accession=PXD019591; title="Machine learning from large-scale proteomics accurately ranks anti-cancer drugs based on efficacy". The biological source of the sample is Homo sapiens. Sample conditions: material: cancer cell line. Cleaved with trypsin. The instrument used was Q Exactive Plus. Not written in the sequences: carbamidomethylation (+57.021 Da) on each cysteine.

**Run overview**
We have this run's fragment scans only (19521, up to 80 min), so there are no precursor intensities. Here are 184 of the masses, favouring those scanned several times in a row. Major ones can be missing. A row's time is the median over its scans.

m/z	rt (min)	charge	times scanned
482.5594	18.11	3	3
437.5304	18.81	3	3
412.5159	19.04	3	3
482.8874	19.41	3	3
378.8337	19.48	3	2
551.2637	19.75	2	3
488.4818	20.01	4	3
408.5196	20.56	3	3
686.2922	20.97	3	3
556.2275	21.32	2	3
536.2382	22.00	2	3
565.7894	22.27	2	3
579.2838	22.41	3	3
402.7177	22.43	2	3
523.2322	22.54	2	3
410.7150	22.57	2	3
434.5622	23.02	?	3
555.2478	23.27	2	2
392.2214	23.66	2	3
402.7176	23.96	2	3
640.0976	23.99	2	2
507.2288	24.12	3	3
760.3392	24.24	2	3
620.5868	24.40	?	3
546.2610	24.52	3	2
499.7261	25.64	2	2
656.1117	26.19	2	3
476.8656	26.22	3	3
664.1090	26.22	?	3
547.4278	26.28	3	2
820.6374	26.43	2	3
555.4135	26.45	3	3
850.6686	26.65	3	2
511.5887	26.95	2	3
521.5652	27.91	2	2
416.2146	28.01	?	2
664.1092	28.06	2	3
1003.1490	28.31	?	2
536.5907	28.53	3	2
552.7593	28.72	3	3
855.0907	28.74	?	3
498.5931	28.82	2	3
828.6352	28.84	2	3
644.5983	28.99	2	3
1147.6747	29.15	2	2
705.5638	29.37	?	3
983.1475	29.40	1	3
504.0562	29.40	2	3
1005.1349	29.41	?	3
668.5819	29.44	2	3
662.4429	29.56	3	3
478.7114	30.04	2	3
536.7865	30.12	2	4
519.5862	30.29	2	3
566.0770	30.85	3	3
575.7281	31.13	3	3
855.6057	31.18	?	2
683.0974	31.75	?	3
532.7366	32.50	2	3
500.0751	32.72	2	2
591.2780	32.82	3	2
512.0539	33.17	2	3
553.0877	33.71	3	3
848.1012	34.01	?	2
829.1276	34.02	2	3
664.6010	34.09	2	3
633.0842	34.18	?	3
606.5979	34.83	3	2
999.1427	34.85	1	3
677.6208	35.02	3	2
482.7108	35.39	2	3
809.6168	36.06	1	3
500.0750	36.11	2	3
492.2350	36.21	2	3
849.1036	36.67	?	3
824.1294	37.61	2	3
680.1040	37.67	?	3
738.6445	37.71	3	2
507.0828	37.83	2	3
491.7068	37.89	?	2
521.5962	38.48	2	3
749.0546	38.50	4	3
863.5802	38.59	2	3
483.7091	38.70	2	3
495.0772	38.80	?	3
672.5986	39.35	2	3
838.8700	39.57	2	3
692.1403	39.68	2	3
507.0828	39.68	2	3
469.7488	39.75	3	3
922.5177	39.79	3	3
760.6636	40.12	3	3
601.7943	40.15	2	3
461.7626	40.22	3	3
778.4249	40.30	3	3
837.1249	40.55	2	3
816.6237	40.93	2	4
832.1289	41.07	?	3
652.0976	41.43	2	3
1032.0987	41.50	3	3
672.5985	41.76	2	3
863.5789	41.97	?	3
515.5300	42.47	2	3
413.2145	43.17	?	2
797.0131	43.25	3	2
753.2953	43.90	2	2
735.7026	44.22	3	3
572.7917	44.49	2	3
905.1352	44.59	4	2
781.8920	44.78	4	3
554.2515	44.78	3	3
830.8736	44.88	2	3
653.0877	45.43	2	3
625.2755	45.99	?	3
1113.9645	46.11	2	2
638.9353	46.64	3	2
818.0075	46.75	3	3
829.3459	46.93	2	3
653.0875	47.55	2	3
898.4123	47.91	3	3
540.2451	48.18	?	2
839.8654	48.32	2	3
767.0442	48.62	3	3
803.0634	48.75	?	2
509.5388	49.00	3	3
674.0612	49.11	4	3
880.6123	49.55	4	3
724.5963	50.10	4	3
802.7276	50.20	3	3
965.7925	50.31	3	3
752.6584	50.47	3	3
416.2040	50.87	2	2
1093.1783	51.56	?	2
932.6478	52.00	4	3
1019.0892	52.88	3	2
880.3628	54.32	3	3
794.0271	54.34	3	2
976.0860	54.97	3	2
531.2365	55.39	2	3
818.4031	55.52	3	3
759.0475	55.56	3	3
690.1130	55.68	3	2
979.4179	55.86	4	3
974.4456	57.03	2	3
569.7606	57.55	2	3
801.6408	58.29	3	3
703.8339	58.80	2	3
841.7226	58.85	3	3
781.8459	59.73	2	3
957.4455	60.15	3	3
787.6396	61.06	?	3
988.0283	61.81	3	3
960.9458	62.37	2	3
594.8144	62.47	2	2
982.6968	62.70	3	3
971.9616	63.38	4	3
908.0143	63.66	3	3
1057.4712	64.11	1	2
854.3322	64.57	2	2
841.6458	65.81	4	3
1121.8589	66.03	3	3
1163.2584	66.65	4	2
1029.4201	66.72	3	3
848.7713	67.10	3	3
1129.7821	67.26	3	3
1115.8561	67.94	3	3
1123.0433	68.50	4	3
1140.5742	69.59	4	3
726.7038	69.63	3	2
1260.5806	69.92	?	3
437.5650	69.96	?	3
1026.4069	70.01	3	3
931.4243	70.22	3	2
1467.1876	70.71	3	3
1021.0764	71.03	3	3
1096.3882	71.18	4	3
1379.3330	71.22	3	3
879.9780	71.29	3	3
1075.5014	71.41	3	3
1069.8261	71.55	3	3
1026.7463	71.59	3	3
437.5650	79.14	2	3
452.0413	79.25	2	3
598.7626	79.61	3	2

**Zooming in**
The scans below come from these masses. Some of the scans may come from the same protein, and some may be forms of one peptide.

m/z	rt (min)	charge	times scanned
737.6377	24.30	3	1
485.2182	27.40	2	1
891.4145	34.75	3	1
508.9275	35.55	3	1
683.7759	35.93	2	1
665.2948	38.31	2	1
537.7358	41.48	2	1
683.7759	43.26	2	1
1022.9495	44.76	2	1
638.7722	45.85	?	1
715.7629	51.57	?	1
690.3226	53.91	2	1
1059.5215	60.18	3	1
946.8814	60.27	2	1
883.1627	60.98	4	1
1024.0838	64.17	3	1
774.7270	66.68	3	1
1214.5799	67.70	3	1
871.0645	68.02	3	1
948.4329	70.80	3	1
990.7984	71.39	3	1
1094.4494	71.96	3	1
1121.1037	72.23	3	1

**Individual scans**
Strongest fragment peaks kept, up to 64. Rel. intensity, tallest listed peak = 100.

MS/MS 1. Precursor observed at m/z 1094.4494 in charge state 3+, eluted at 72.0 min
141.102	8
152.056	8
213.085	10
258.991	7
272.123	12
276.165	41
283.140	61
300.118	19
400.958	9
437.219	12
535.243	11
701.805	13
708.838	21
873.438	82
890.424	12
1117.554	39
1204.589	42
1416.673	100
Identified fragments: 213.085 -> PD internal; 276.165 -> y2; 300.118 -> PDS internal; 437.219 -> y9++; 535.243 -> y5; 708.838 -> y14++; 873.438 -> y9; 1117.554 -> y11; 1204.589 -> y12; 1416.673 -> y14
Best match: TCNS(ph)PQNSTDS(ph)VSDIVPDSPFPGALGSDTR - 0.10; else TCNS(ph)PQNSTDSVS(ph)DIVPDSPFPGALGSDTR - 0.10; else TCNS(ph)PQNS(ph)TDSVSDIVPDSPFPGALGSDTR - 0.10; else TCNS(ph)PQNST(ph)DSVSDIVPDSPFPGALGSDTR - 0.05

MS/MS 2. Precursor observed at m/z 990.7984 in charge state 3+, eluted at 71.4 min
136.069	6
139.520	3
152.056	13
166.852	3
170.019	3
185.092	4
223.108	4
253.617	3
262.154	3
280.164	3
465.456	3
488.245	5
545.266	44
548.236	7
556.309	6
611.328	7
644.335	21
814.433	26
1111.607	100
Identified fragments: 185.092 -> PS internal; 223.108 -> a2; 488.245 -> y4; 545.266 -> y5; 548.236 -> b5-H3PO4; 556.309 -> y11++; 611.328 -> y12-H2O++; 644.335 -> y6; 814.433 -> y8; 1111.607 -> y11
Best match: SYVS(ph)EPELATLSGDMAQPSLGLVGPESR - 0.35; else S(ph)YVSEPELATLSGDMAQPSLGLVGPESR - 0.30; else SYVSEPELATLS(ph)GDMAQPSLGLVGPESR - 0.15; else SYVSEPELAT(ph)LSGDMAQPSLGLVGPESR - 0.10

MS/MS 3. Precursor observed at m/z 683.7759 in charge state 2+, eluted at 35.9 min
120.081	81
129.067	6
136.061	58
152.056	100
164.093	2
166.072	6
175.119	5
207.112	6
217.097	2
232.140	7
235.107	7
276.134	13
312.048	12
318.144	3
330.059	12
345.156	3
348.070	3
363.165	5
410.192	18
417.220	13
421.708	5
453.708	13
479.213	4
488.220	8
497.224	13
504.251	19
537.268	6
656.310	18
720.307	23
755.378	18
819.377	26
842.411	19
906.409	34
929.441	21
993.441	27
Identified fragments: 120.081 -> imm(F); 129.067 -> b2; 175.119 -> y1; 207.112 -> FS-CO internal; 217.097 -> FS-H2O internal; 232.140 -> y2; 235.107 -> FS internal; 276.134 -> b3; 345.156 -> b4-H2O; 363.165 -> b4; 410.192 -> y9-H3PO4++; 417.220 -> y5; 453.708 -> y10-H3PO4++; 497.224 -> y11-H3PO4++; 504.251 -> y6; 720.307 -> y8-H3PO4; 819.377 -> y9-H3PO4; 906.409 -> y10-H3PO4; 993.441 -> y11-H3PO4
Best match: GAFSSVS(ph)M(ox)SGGAGR - 0.98

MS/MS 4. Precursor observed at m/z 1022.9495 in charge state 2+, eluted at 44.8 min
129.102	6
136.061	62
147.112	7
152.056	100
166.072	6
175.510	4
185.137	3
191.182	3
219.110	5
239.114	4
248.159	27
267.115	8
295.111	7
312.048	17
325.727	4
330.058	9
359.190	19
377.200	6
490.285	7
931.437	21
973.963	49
Identified fragments: 129.102 -> y1-H2O; 147.112 -> y1; 239.114 -> TH internal; 248.159 -> y2; 267.115 -> a2; 295.111 -> b2; 359.190 -> y3-H2O; 377.200 -> y3; 490.285 -> y4; 931.437 -> y9-H3PO4; 973.963 -> precursor-H3PO4++
Best match: YMLTHQELAS(ph)DGEIETK - 0.85

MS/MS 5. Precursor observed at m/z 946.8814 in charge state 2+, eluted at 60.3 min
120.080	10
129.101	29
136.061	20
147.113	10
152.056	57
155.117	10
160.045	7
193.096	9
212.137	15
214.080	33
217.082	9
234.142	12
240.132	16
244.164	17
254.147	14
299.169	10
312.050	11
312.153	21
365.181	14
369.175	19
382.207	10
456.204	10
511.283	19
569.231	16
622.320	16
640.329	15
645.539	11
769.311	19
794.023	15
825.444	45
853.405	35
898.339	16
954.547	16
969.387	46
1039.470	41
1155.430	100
Identified fragments: 129.101 -> y1-H2O; 147.113 -> y1; 244.164 -> y2; 254.147 -> b3-H2O; 511.283 -> b6-H3PO4; 569.231 -> y5; 640.329 -> b7-H3PO4; 769.311 -> y7; 898.339 -> y8; 969.387 -> y9
Best match: ASLGS(ph)LEGEAEAEASS(ph)PK - 0.55; else AS(ph)LGSLEGEAEAEASS(ph)PK - 0.20; else ASLGS(ph)LEGEAEAEAS(ph)SPK - 0.10

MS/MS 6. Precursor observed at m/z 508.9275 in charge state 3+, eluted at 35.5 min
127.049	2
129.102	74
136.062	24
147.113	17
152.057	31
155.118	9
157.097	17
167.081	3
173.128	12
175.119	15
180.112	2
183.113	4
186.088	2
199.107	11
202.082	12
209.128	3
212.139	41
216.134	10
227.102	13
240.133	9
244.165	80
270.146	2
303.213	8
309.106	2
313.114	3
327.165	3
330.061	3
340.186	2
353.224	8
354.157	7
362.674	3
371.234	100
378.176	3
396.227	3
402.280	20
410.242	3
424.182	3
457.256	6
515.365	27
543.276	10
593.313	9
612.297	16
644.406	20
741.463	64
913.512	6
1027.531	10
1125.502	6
Identified fragments: no assignments
Best match: not identified

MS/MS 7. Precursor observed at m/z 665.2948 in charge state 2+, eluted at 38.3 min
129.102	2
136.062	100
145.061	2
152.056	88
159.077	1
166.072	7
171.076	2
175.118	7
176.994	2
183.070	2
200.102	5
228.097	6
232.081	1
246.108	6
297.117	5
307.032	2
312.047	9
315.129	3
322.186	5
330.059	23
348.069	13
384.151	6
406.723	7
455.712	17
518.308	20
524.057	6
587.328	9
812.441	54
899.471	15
Identified fragments: 145.061 -> b2; 175.118 -> y1; 228.097 -> b3-H2O; 246.108 -> b3; 315.129 -> b4-H2O; 322.186 -> y2; 406.723 -> y7-H3PO4++; 455.712 -> y7++; 518.308 -> y4; 587.328 -> y5-H3PO4; 812.441 -> y7-H3PO4; 899.471 -> y8-H3PO4
Best match: SGTSSPQS(ph)PVFR - 0.99

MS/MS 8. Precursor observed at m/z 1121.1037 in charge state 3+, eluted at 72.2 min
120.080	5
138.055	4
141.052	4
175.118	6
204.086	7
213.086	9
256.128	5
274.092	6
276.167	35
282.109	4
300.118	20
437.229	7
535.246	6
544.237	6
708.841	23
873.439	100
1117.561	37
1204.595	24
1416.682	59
Identified fragments: 120.080 -> imm(F); 175.118 -> y1; 213.086 -> PD internal; 276.167 -> y2; 282.109 -> PDS-H2O internal; 300.118 -> PDS internal; 437.229 -> y9++; 535.246 -> y5; 544.237 -> PDSPF internal; 708.841 -> y14++; 873.439 -> y9; 1117.561 -> y11; 1204.595 -> y12; 1416.682 -> y14
Best match: TCNS(ph)PQNSTDS(ph)VS(ph)DIVPDSPFPGALGSDTR - 0.10; else TCNS(ph)PQNS(ph)TDSVS(ph)DIVPDSPFPGALGSDTR - 0.10; else TCNS(ph)PQNS(ph)TDS(ph)VSDIVPDSPFPGALGSDTR - 0.10

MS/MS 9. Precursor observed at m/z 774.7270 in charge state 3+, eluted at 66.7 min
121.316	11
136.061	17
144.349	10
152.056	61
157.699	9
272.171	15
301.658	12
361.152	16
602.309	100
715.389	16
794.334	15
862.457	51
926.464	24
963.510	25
Identified fragments: 301.658 -> y5++; 602.309 -> y5; 715.389 -> y6; 862.457 -> y7; 963.510 -> y8
Best match: IERS(ph)PLLDQVQTFLPQMAR - 0.60

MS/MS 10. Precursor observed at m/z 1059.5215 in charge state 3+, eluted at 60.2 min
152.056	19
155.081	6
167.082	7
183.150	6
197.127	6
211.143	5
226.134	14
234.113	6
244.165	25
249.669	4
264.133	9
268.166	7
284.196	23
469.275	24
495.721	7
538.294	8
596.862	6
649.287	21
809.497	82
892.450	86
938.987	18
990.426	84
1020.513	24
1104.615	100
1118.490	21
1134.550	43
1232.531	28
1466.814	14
Identified fragments: 155.081 -> GP internal; 183.150 -> PL-CO internal; 211.143 -> PL internal; 244.165 -> y2; 268.166 -> GPL internal; 284.196 -> b3; 469.275 -> y4; 495.721 -> y9++; 538.294 -> y5-H3PO4; 809.497 -> b8; 892.450 -> y9-H3PO4; 990.426 -> y9; 1020.513 -> y11-H3PO4; 1104.615 -> b11-H3PO4; 1118.490 -> y11; 1134.550 -> y12-H3PO4; 1232.531 -> y12; 1466.814 -> b15-H3PO4
Best match: GLLAQGLRPES(ph)PPPAGPLLNGAPAGES(ph)PQPK - 0.90

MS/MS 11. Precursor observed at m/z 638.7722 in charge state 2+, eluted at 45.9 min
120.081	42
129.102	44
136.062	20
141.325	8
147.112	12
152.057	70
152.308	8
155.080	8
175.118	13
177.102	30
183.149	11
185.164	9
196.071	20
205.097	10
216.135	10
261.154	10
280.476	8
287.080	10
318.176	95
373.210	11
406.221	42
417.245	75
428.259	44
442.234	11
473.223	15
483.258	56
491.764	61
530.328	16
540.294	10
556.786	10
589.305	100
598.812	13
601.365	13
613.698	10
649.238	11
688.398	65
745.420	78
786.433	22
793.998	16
Identified fragments: 120.081 -> imm(F); 129.102 -> y1-H2O; 147.112 -> y1; 177.102 -> a2; 205.097 -> b2; 261.154 -> y3; 318.176 -> y4; 373.210 -> y9++; 417.245 -> y5; 530.328 -> y6; 601.365 -> y7; 649.238 -> b7-H3PO4; 688.398 -> y8; 745.420 -> y9
Best match: GFS(ph)CGSAIVGGGK - 0.99

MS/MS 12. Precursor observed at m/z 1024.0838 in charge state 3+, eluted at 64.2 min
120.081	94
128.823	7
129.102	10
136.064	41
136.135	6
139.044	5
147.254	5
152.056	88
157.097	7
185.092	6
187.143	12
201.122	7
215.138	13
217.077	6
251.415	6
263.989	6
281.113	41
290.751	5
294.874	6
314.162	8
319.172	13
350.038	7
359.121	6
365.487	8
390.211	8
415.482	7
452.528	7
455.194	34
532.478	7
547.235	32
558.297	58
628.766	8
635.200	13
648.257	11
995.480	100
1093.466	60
Identified fragments: 120.081 -> imm(F); 157.097 -> PS-CO internal; 185.092 -> PS internal; 187.143 -> a2; 201.122 -> IS internal; 215.138 -> b2; 314.162 -> y7-H3PO4++; 319.172 -> y3; 359.121 -> DEN internal; 390.211 -> y4; 455.194 -> y9++; 547.235 -> y11++; 558.297 -> y6; 628.766 -> y12++; 995.480 -> y11-H3PO4; 1093.466 -> y11
Best match: TISIDENMEPS(ph)PTGDFYPSPSS(ph)PAAGSR - 0.45; else TIS(ph)IDENMEPSPTGDFYPSPSS(ph)PAAGSR - 0.15; else TISIDENMEPS(ph)PTGDFYPSPS(ph)SPAAGSR - 0.10; else TISIDENMEPSPT(ph)GDFYPSPSS(ph)PAAGSR - 0.05

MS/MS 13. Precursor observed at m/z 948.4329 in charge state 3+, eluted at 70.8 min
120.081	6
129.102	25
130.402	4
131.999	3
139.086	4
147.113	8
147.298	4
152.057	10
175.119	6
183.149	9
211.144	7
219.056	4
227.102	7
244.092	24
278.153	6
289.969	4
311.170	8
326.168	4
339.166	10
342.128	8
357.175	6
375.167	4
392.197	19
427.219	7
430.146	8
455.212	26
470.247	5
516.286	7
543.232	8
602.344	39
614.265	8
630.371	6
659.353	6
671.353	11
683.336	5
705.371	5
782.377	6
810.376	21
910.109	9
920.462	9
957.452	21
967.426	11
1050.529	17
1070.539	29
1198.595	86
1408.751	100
Identified fragments: 120.081 -> imm(F); 129.102 -> y1-H2O; 147.113 -> y1; 183.149 -> PL-CO internal; 211.144 -> PL internal; 278.153 -> y2; 342.128 -> b3; 375.167 -> y3-NH3; 392.197 -> y3; 427.219 -> a4; 455.212 -> b4; 602.344 -> y5; 671.353 -> y6-H3PO4; 683.336 -> b12-NH3++; 782.377 -> b14-H2O++; 810.376 -> b7; 957.452 -> b8; 967.426 -> y8; 1070.539 -> b9; 1198.595 -> b10
Best match: (pyro)-QTELFAHFIQPSAQKS(ph)PTS(ph)PLNMK - 0.80; else (pyro)-QTELFAHFIQPS(ph)AQKSPTS(ph)PLNMK - 0.15

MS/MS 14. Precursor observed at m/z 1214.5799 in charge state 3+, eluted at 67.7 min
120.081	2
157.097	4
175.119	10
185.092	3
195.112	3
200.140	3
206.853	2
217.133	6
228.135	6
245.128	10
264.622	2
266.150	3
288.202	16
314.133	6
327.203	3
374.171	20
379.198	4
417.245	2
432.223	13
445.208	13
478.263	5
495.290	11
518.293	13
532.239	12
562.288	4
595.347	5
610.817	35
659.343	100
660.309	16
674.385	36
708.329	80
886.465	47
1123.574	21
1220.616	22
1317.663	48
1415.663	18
Identified fragments: 120.081 -> imm(F); 157.097 -> VG internal; 175.119 -> y1; 185.092 -> SP internal; 195.112 -> PP internal; 200.140 -> a2; 217.133 -> PF-CO internal; 228.135 -> b2; 245.128 -> PF internal; 266.150 -> PPA internal; 288.202 -> y2; 314.133 -> SPE internal; 327.203 -> b3; 374.171 -> PFE internal; 379.198 -> SPPP internal; 417.245 -> y3; 445.208 -> PFEA internal; 495.290 -> b5-H2O; 518.293 -> y4; 532.239 -> PFEAS internal; 562.288 -> y11-H3PO4++; 595.347 -> b6-NH3; 610.817 -> y12-H3PO4++; 659.343 -> y13-H3PO4++; 674.385 -> y6; 708.329 -> y13++; 886.465 -> y8; 1123.574 -> y11-H3PO4; 1220.616 -> y12-H3PO4; 1317.663 -> y13-H3PO4; 1415.663 -> y13
Best match: QVVSVVQDEEVGLPFEASPESPPPAS(ph)PDGVTEIR - 0.90

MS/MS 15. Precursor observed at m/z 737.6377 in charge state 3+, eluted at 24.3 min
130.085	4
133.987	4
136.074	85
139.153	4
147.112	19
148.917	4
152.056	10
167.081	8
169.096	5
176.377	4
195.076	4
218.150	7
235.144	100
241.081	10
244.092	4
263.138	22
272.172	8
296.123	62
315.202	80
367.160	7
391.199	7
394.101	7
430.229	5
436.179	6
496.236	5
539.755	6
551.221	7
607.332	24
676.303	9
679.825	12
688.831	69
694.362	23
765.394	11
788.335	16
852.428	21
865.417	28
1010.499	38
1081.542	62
Identified fragments: 130.085 -> y1-NH3; 136.074 -> imm(Y); 147.112 -> y1; 169.096 -> PA internal; 218.150 -> y2; 235.144 -> a2; 244.092 -> QD internal; 263.138 -> b2; 315.202 -> y3; 391.199 -> b3; 430.229 -> y4; 496.236 -> y10-H3PO4++; 539.755 -> y11-H3PO4++; 551.221 -> PSHND internal; 865.417 -> y8
Best match: YVQEQDSGQSGS(ph)PSHNDPAK - 0.75; else YVQEQDSGQS(ph)GSPSHNDPAK - 0.10

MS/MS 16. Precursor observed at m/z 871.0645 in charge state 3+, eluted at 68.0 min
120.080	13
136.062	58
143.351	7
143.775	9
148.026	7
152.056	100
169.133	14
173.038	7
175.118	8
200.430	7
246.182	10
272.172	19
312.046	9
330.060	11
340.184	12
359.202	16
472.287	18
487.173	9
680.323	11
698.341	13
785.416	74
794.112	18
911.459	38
Identified fragments: 120.080 -> imm(F); 175.118 -> y1; 272.172 -> y2; 340.184 -> PLE internal; 359.202 -> y3; 472.287 -> y4; 680.323 -> b7-H2O; 698.341 -> b7; 785.416 -> y7; 911.459 -> y9-H3PO4
Best match: EGDPVSLSTPLETEFGS(ph)PSELSPR - 0.90

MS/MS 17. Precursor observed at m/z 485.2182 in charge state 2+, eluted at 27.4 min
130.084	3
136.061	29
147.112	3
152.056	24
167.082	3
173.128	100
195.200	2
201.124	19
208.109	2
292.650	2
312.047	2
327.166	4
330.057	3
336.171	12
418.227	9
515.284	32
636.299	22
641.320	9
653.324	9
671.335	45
Identified fragments: 130.084 -> y1-NH3; 147.112 -> y1; 173.128 -> a2; 201.124 -> b2; 292.650 -> y6-H3PO4++; 336.171 -> y7-H3PO4++; 418.227 -> y4; 515.284 -> y5; 671.335 -> y7-H3PO4
Best match: SLSS(ph)PPSSK - 0.85; else SLS(ph)SPPSSK - 0.10

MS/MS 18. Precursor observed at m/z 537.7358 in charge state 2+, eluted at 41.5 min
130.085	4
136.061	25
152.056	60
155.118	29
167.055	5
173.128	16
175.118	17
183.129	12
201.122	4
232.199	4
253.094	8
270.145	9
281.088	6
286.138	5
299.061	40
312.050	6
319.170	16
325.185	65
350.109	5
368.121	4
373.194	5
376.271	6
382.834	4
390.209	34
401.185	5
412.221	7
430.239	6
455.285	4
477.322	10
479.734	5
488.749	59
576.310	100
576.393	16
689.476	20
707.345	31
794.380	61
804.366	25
Identified fragments: 173.128 -> IS-CO internal; 175.118 -> y1; 201.122 -> IS internal; 253.094 -> a2; 270.145 -> b3-H3PO4; 281.088 -> b2; 319.170 -> y3; 350.109 -> b3-H2O; 368.121 -> b3; 390.209 -> y4; 401.185 -> b4-H3PO4; 488.749 -> precursor-H3PO4++; 576.310 -> y6; 707.345 -> y7; 794.380 -> y8
Best match: S(ph)ISMSVAGSR - 0.99

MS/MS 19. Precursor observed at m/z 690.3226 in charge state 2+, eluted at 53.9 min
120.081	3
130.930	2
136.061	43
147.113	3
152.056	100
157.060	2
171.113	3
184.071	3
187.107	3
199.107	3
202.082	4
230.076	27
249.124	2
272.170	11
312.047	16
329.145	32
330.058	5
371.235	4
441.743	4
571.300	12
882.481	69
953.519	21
Identified fragments: 171.113 -> VA internal; 199.107 -> PT internal; 202.082 -> a2; 230.076 -> b2; 272.170 -> y2; 329.145 -> b3; 371.235 -> y3; 441.743 -> y8-H3PO4++; 571.300 -> y5-H3PO4; 882.481 -> y8-H3PO4; 953.519 -> y9-H3PO4
Best match: NDVAPTLMS(ph)VPR - 0.95

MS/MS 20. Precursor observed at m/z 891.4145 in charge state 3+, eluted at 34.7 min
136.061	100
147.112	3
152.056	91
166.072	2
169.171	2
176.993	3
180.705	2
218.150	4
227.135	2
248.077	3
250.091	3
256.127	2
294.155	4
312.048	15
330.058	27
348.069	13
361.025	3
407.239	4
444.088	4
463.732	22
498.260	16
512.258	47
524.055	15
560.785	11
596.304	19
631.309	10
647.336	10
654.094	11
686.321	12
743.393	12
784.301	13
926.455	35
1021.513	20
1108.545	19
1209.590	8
Identified fragments: 147.112 -> y1; 218.150 -> y2; 256.127 -> PAS internal; 294.155 -> b3; 407.239 -> b4; 463.732 -> b10-H3PO4++; 512.258 -> b11-H3PO4++; 560.785 -> b12-H3PO4++; 596.304 -> b13-H3PO4++; 647.336 -> y6; 743.393 -> b7; 926.455 -> b10-H3PO4; 1021.513 -> y10; 1108.545 -> y11; 1209.590 -> y12
Best match: GVHIHQAGGS(ph)PPASSTSSSSLTNDVAK - 0.99

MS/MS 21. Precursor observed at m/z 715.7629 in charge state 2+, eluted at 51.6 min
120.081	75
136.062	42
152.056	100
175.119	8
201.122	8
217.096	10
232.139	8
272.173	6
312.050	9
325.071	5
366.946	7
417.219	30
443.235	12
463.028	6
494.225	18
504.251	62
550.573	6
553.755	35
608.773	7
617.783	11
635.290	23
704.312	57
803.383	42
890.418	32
Relative to scan 3, the neutral mass is about 63.97 Da heavier. The peaks in common include scan 3's y1, y2, y5 and y6.
Identified fragments: 120.081 -> imm(F); 175.119 -> y1; 232.139 -> y2; 417.219 -> y5; 504.251 -> y6; 635.290 -> y7; 704.312 -> y8-H3PO4; 803.383 -> y9-H3PO4; 890.418 -> y10-H3PO4
Best match: GAFS(ph)SVS(ph)MSGGAGR - 0.90; else GAFSS(ph)VS(ph)MSGGAGR - 0.05

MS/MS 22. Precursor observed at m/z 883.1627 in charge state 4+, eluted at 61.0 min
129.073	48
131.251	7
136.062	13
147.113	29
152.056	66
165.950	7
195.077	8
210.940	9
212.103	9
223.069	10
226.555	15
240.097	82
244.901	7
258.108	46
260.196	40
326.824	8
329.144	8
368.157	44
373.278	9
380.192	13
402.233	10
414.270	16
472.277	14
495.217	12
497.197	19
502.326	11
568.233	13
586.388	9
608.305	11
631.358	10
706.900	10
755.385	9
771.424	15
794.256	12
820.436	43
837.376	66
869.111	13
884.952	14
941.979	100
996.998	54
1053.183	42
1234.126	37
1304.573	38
Identified fragments: 147.113 -> y1; 240.097 -> b2-H2O; 258.108 -> b2; 260.196 -> y2; 329.144 -> QEA internal; 368.157 -> b3-H2O; 373.278 -> y3; 380.192 -> IEH internal; 495.217 -> EHID internal; 497.197 -> b4-H2O; 502.326 -> y4; 568.233 -> b5-H2O; 631.358 -> y5; 771.424 -> y7-H3PO4; 820.436 -> y14-H3PO4++; 884.952 -> y15-H3PO4++; 941.979 -> y16-H3PO4++; 1234.126 -> y21-H3PO4++; 1304.573 -> b11-H2O
Best match: EQQEAIEHIDEVQNEIDRLNEQAS(ph)EEILK - 0.90

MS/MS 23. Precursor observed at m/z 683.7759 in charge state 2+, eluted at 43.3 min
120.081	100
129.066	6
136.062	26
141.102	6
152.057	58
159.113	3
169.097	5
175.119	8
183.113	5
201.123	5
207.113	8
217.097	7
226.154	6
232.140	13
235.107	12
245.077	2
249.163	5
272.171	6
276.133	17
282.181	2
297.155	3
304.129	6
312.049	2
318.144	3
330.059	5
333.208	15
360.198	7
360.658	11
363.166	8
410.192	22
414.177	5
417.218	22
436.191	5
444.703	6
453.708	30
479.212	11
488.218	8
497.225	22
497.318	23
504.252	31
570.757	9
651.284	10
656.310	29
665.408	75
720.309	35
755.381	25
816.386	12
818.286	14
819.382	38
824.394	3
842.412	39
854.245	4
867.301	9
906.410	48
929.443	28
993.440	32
The same precursor as scan 3, but 7 min later. Shared peaks include scan 3's b2, b3, b4, y1, y2, y5 and y6.
Identified fragments: 120.081 -> imm(F); 129.066 -> b2; 175.119 -> y1; 207.113 -> FS-CO internal; 217.097 -> FS-H2O internal; 232.140 -> y2; 235.107 -> FS internal; 276.133 -> b3; 360.198 -> y4; 360.658 -> y8-H3PO4++; 363.166 -> b4; 410.192 -> y9-H3PO4++; 417.218 -> y5; 453.708 -> y10-H3PO4++; 497.225 -> y11-H3PO4++; 504.252 -> y6; 570.757 -> y12-H3PO4++; 651.284 -> y7; 720.309 -> y8-H3PO4; 818.286 -> y8; 819.382 -> y9-H3PO4; 906.410 -> y10-H3PO4; 993.440 -> y11-H3PO4
Best match: GAFSSVS(ph)M(ox)SGGAGR - 0.99

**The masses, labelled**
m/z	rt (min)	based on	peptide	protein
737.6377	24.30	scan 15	YVQEQDSGQSGS(ph)PSHNDPAK (site uncertain)	NFIB
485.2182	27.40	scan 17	SLSS(ph)PPSSK (site uncertain)	NFIB
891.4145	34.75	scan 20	GVHIHQAGGS(ph)PPASSTSSSSLTNDVAK	RPTOR
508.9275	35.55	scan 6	not assigned	-
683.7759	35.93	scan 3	GAFSSVS(ph)M(ox)SGGAGR	KRT4 (or a close relative), a contaminant
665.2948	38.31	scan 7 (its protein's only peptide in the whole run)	SGTSSPQS(ph)PVFR	AFAP1 (rests on one peptide)
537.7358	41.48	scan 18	S(ph)ISMSVAGSR	KRT4 (or a close relative), a contaminant
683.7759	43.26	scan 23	GAFSSVS(ph)M(ox)SGGAGR	KRT4 (or a close relative), a contaminant
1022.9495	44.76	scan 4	YMLTHQELAS(ph)DGEIETK	KIF23 (or a close relative)
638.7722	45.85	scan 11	GFS(ph)CGSAIVGGGK	KRT4 (or a close relative), a contaminant
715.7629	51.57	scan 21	GAFS(ph)SVS(ph)MSGGAGR (site uncertain)	KRT4 (or a close relative), a contaminant
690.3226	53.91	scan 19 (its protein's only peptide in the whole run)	NDVAPTLMS(ph)VPR	CDH1 (rests on one peptide)
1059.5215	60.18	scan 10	GLLAQGLRPES(ph)PPPAGPLLNGAPAGES(ph)PQPK	NIBAN2
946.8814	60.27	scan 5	ASLGS(ph)LEGEAEAEASS(ph)PK (site uncertain)	AHNAK
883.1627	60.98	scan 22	EQQEAIEHIDEVQNEIDRLNEQAS(ph)EEILK	SET
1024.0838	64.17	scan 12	TISIDENMEPS(ph)PTGDFYPSPSS(ph)PAAGSR (only a guess)	NFIB, if the peptide is right
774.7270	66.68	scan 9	IERS(ph)PLLDQVQTFLPQMAR (uncertain)	NOPCHAP1, if the peptide is right
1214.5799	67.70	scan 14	QVVSVVQDEEVGLPFEASPESPPPAS(ph)PDGVTEIR	NIBAN2
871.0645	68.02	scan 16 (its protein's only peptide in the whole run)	EGDPVSLSTPLETEFGS(ph)PSELSPR	WRAP53 (rests on one peptide)
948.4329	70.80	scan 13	(pyro)-QTELFAHFIQPSAQKS(ph)PTS(ph)PLNMK (site uncertain)	SMARCA1
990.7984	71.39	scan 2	SYVS(ph)EPELATLSGDMAQPSLGLVGPESR (site uncertain)	PLEKHA7
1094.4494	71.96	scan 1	TCNS(ph)PQNSTDS(ph)VSDIVPDSPFPGALGSDTR (only a guess)	USP10, if the peptide is right
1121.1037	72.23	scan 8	TCNS(ph)PQNSTDS(ph)VS(ph)DIVPDSPFPGALGSDTR (only a guess)	USP10, if the peptide is right

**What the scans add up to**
- Scans 3, 11, 18, 21 and 23: 3 peptides of Keratin, type II cytoskeletal 4 (KRT4, P19013), a common contaminant. These scans cover residues 14-26, 28-41 and 60-69 of its 520 residues.
- Scans 10 and 14: 2 peptides of Protein Niban 2 (NIBAN2, Q96TA1). These scans cover residues 621-685 of its 746 residues.
- Scans 15 and 17: 2 peptides of Nuclear factor 1 B-type (NFIB, O00712). These scans cover residues 183-202 and 262-270 of its 420 residues. Scan 12 may belong here too.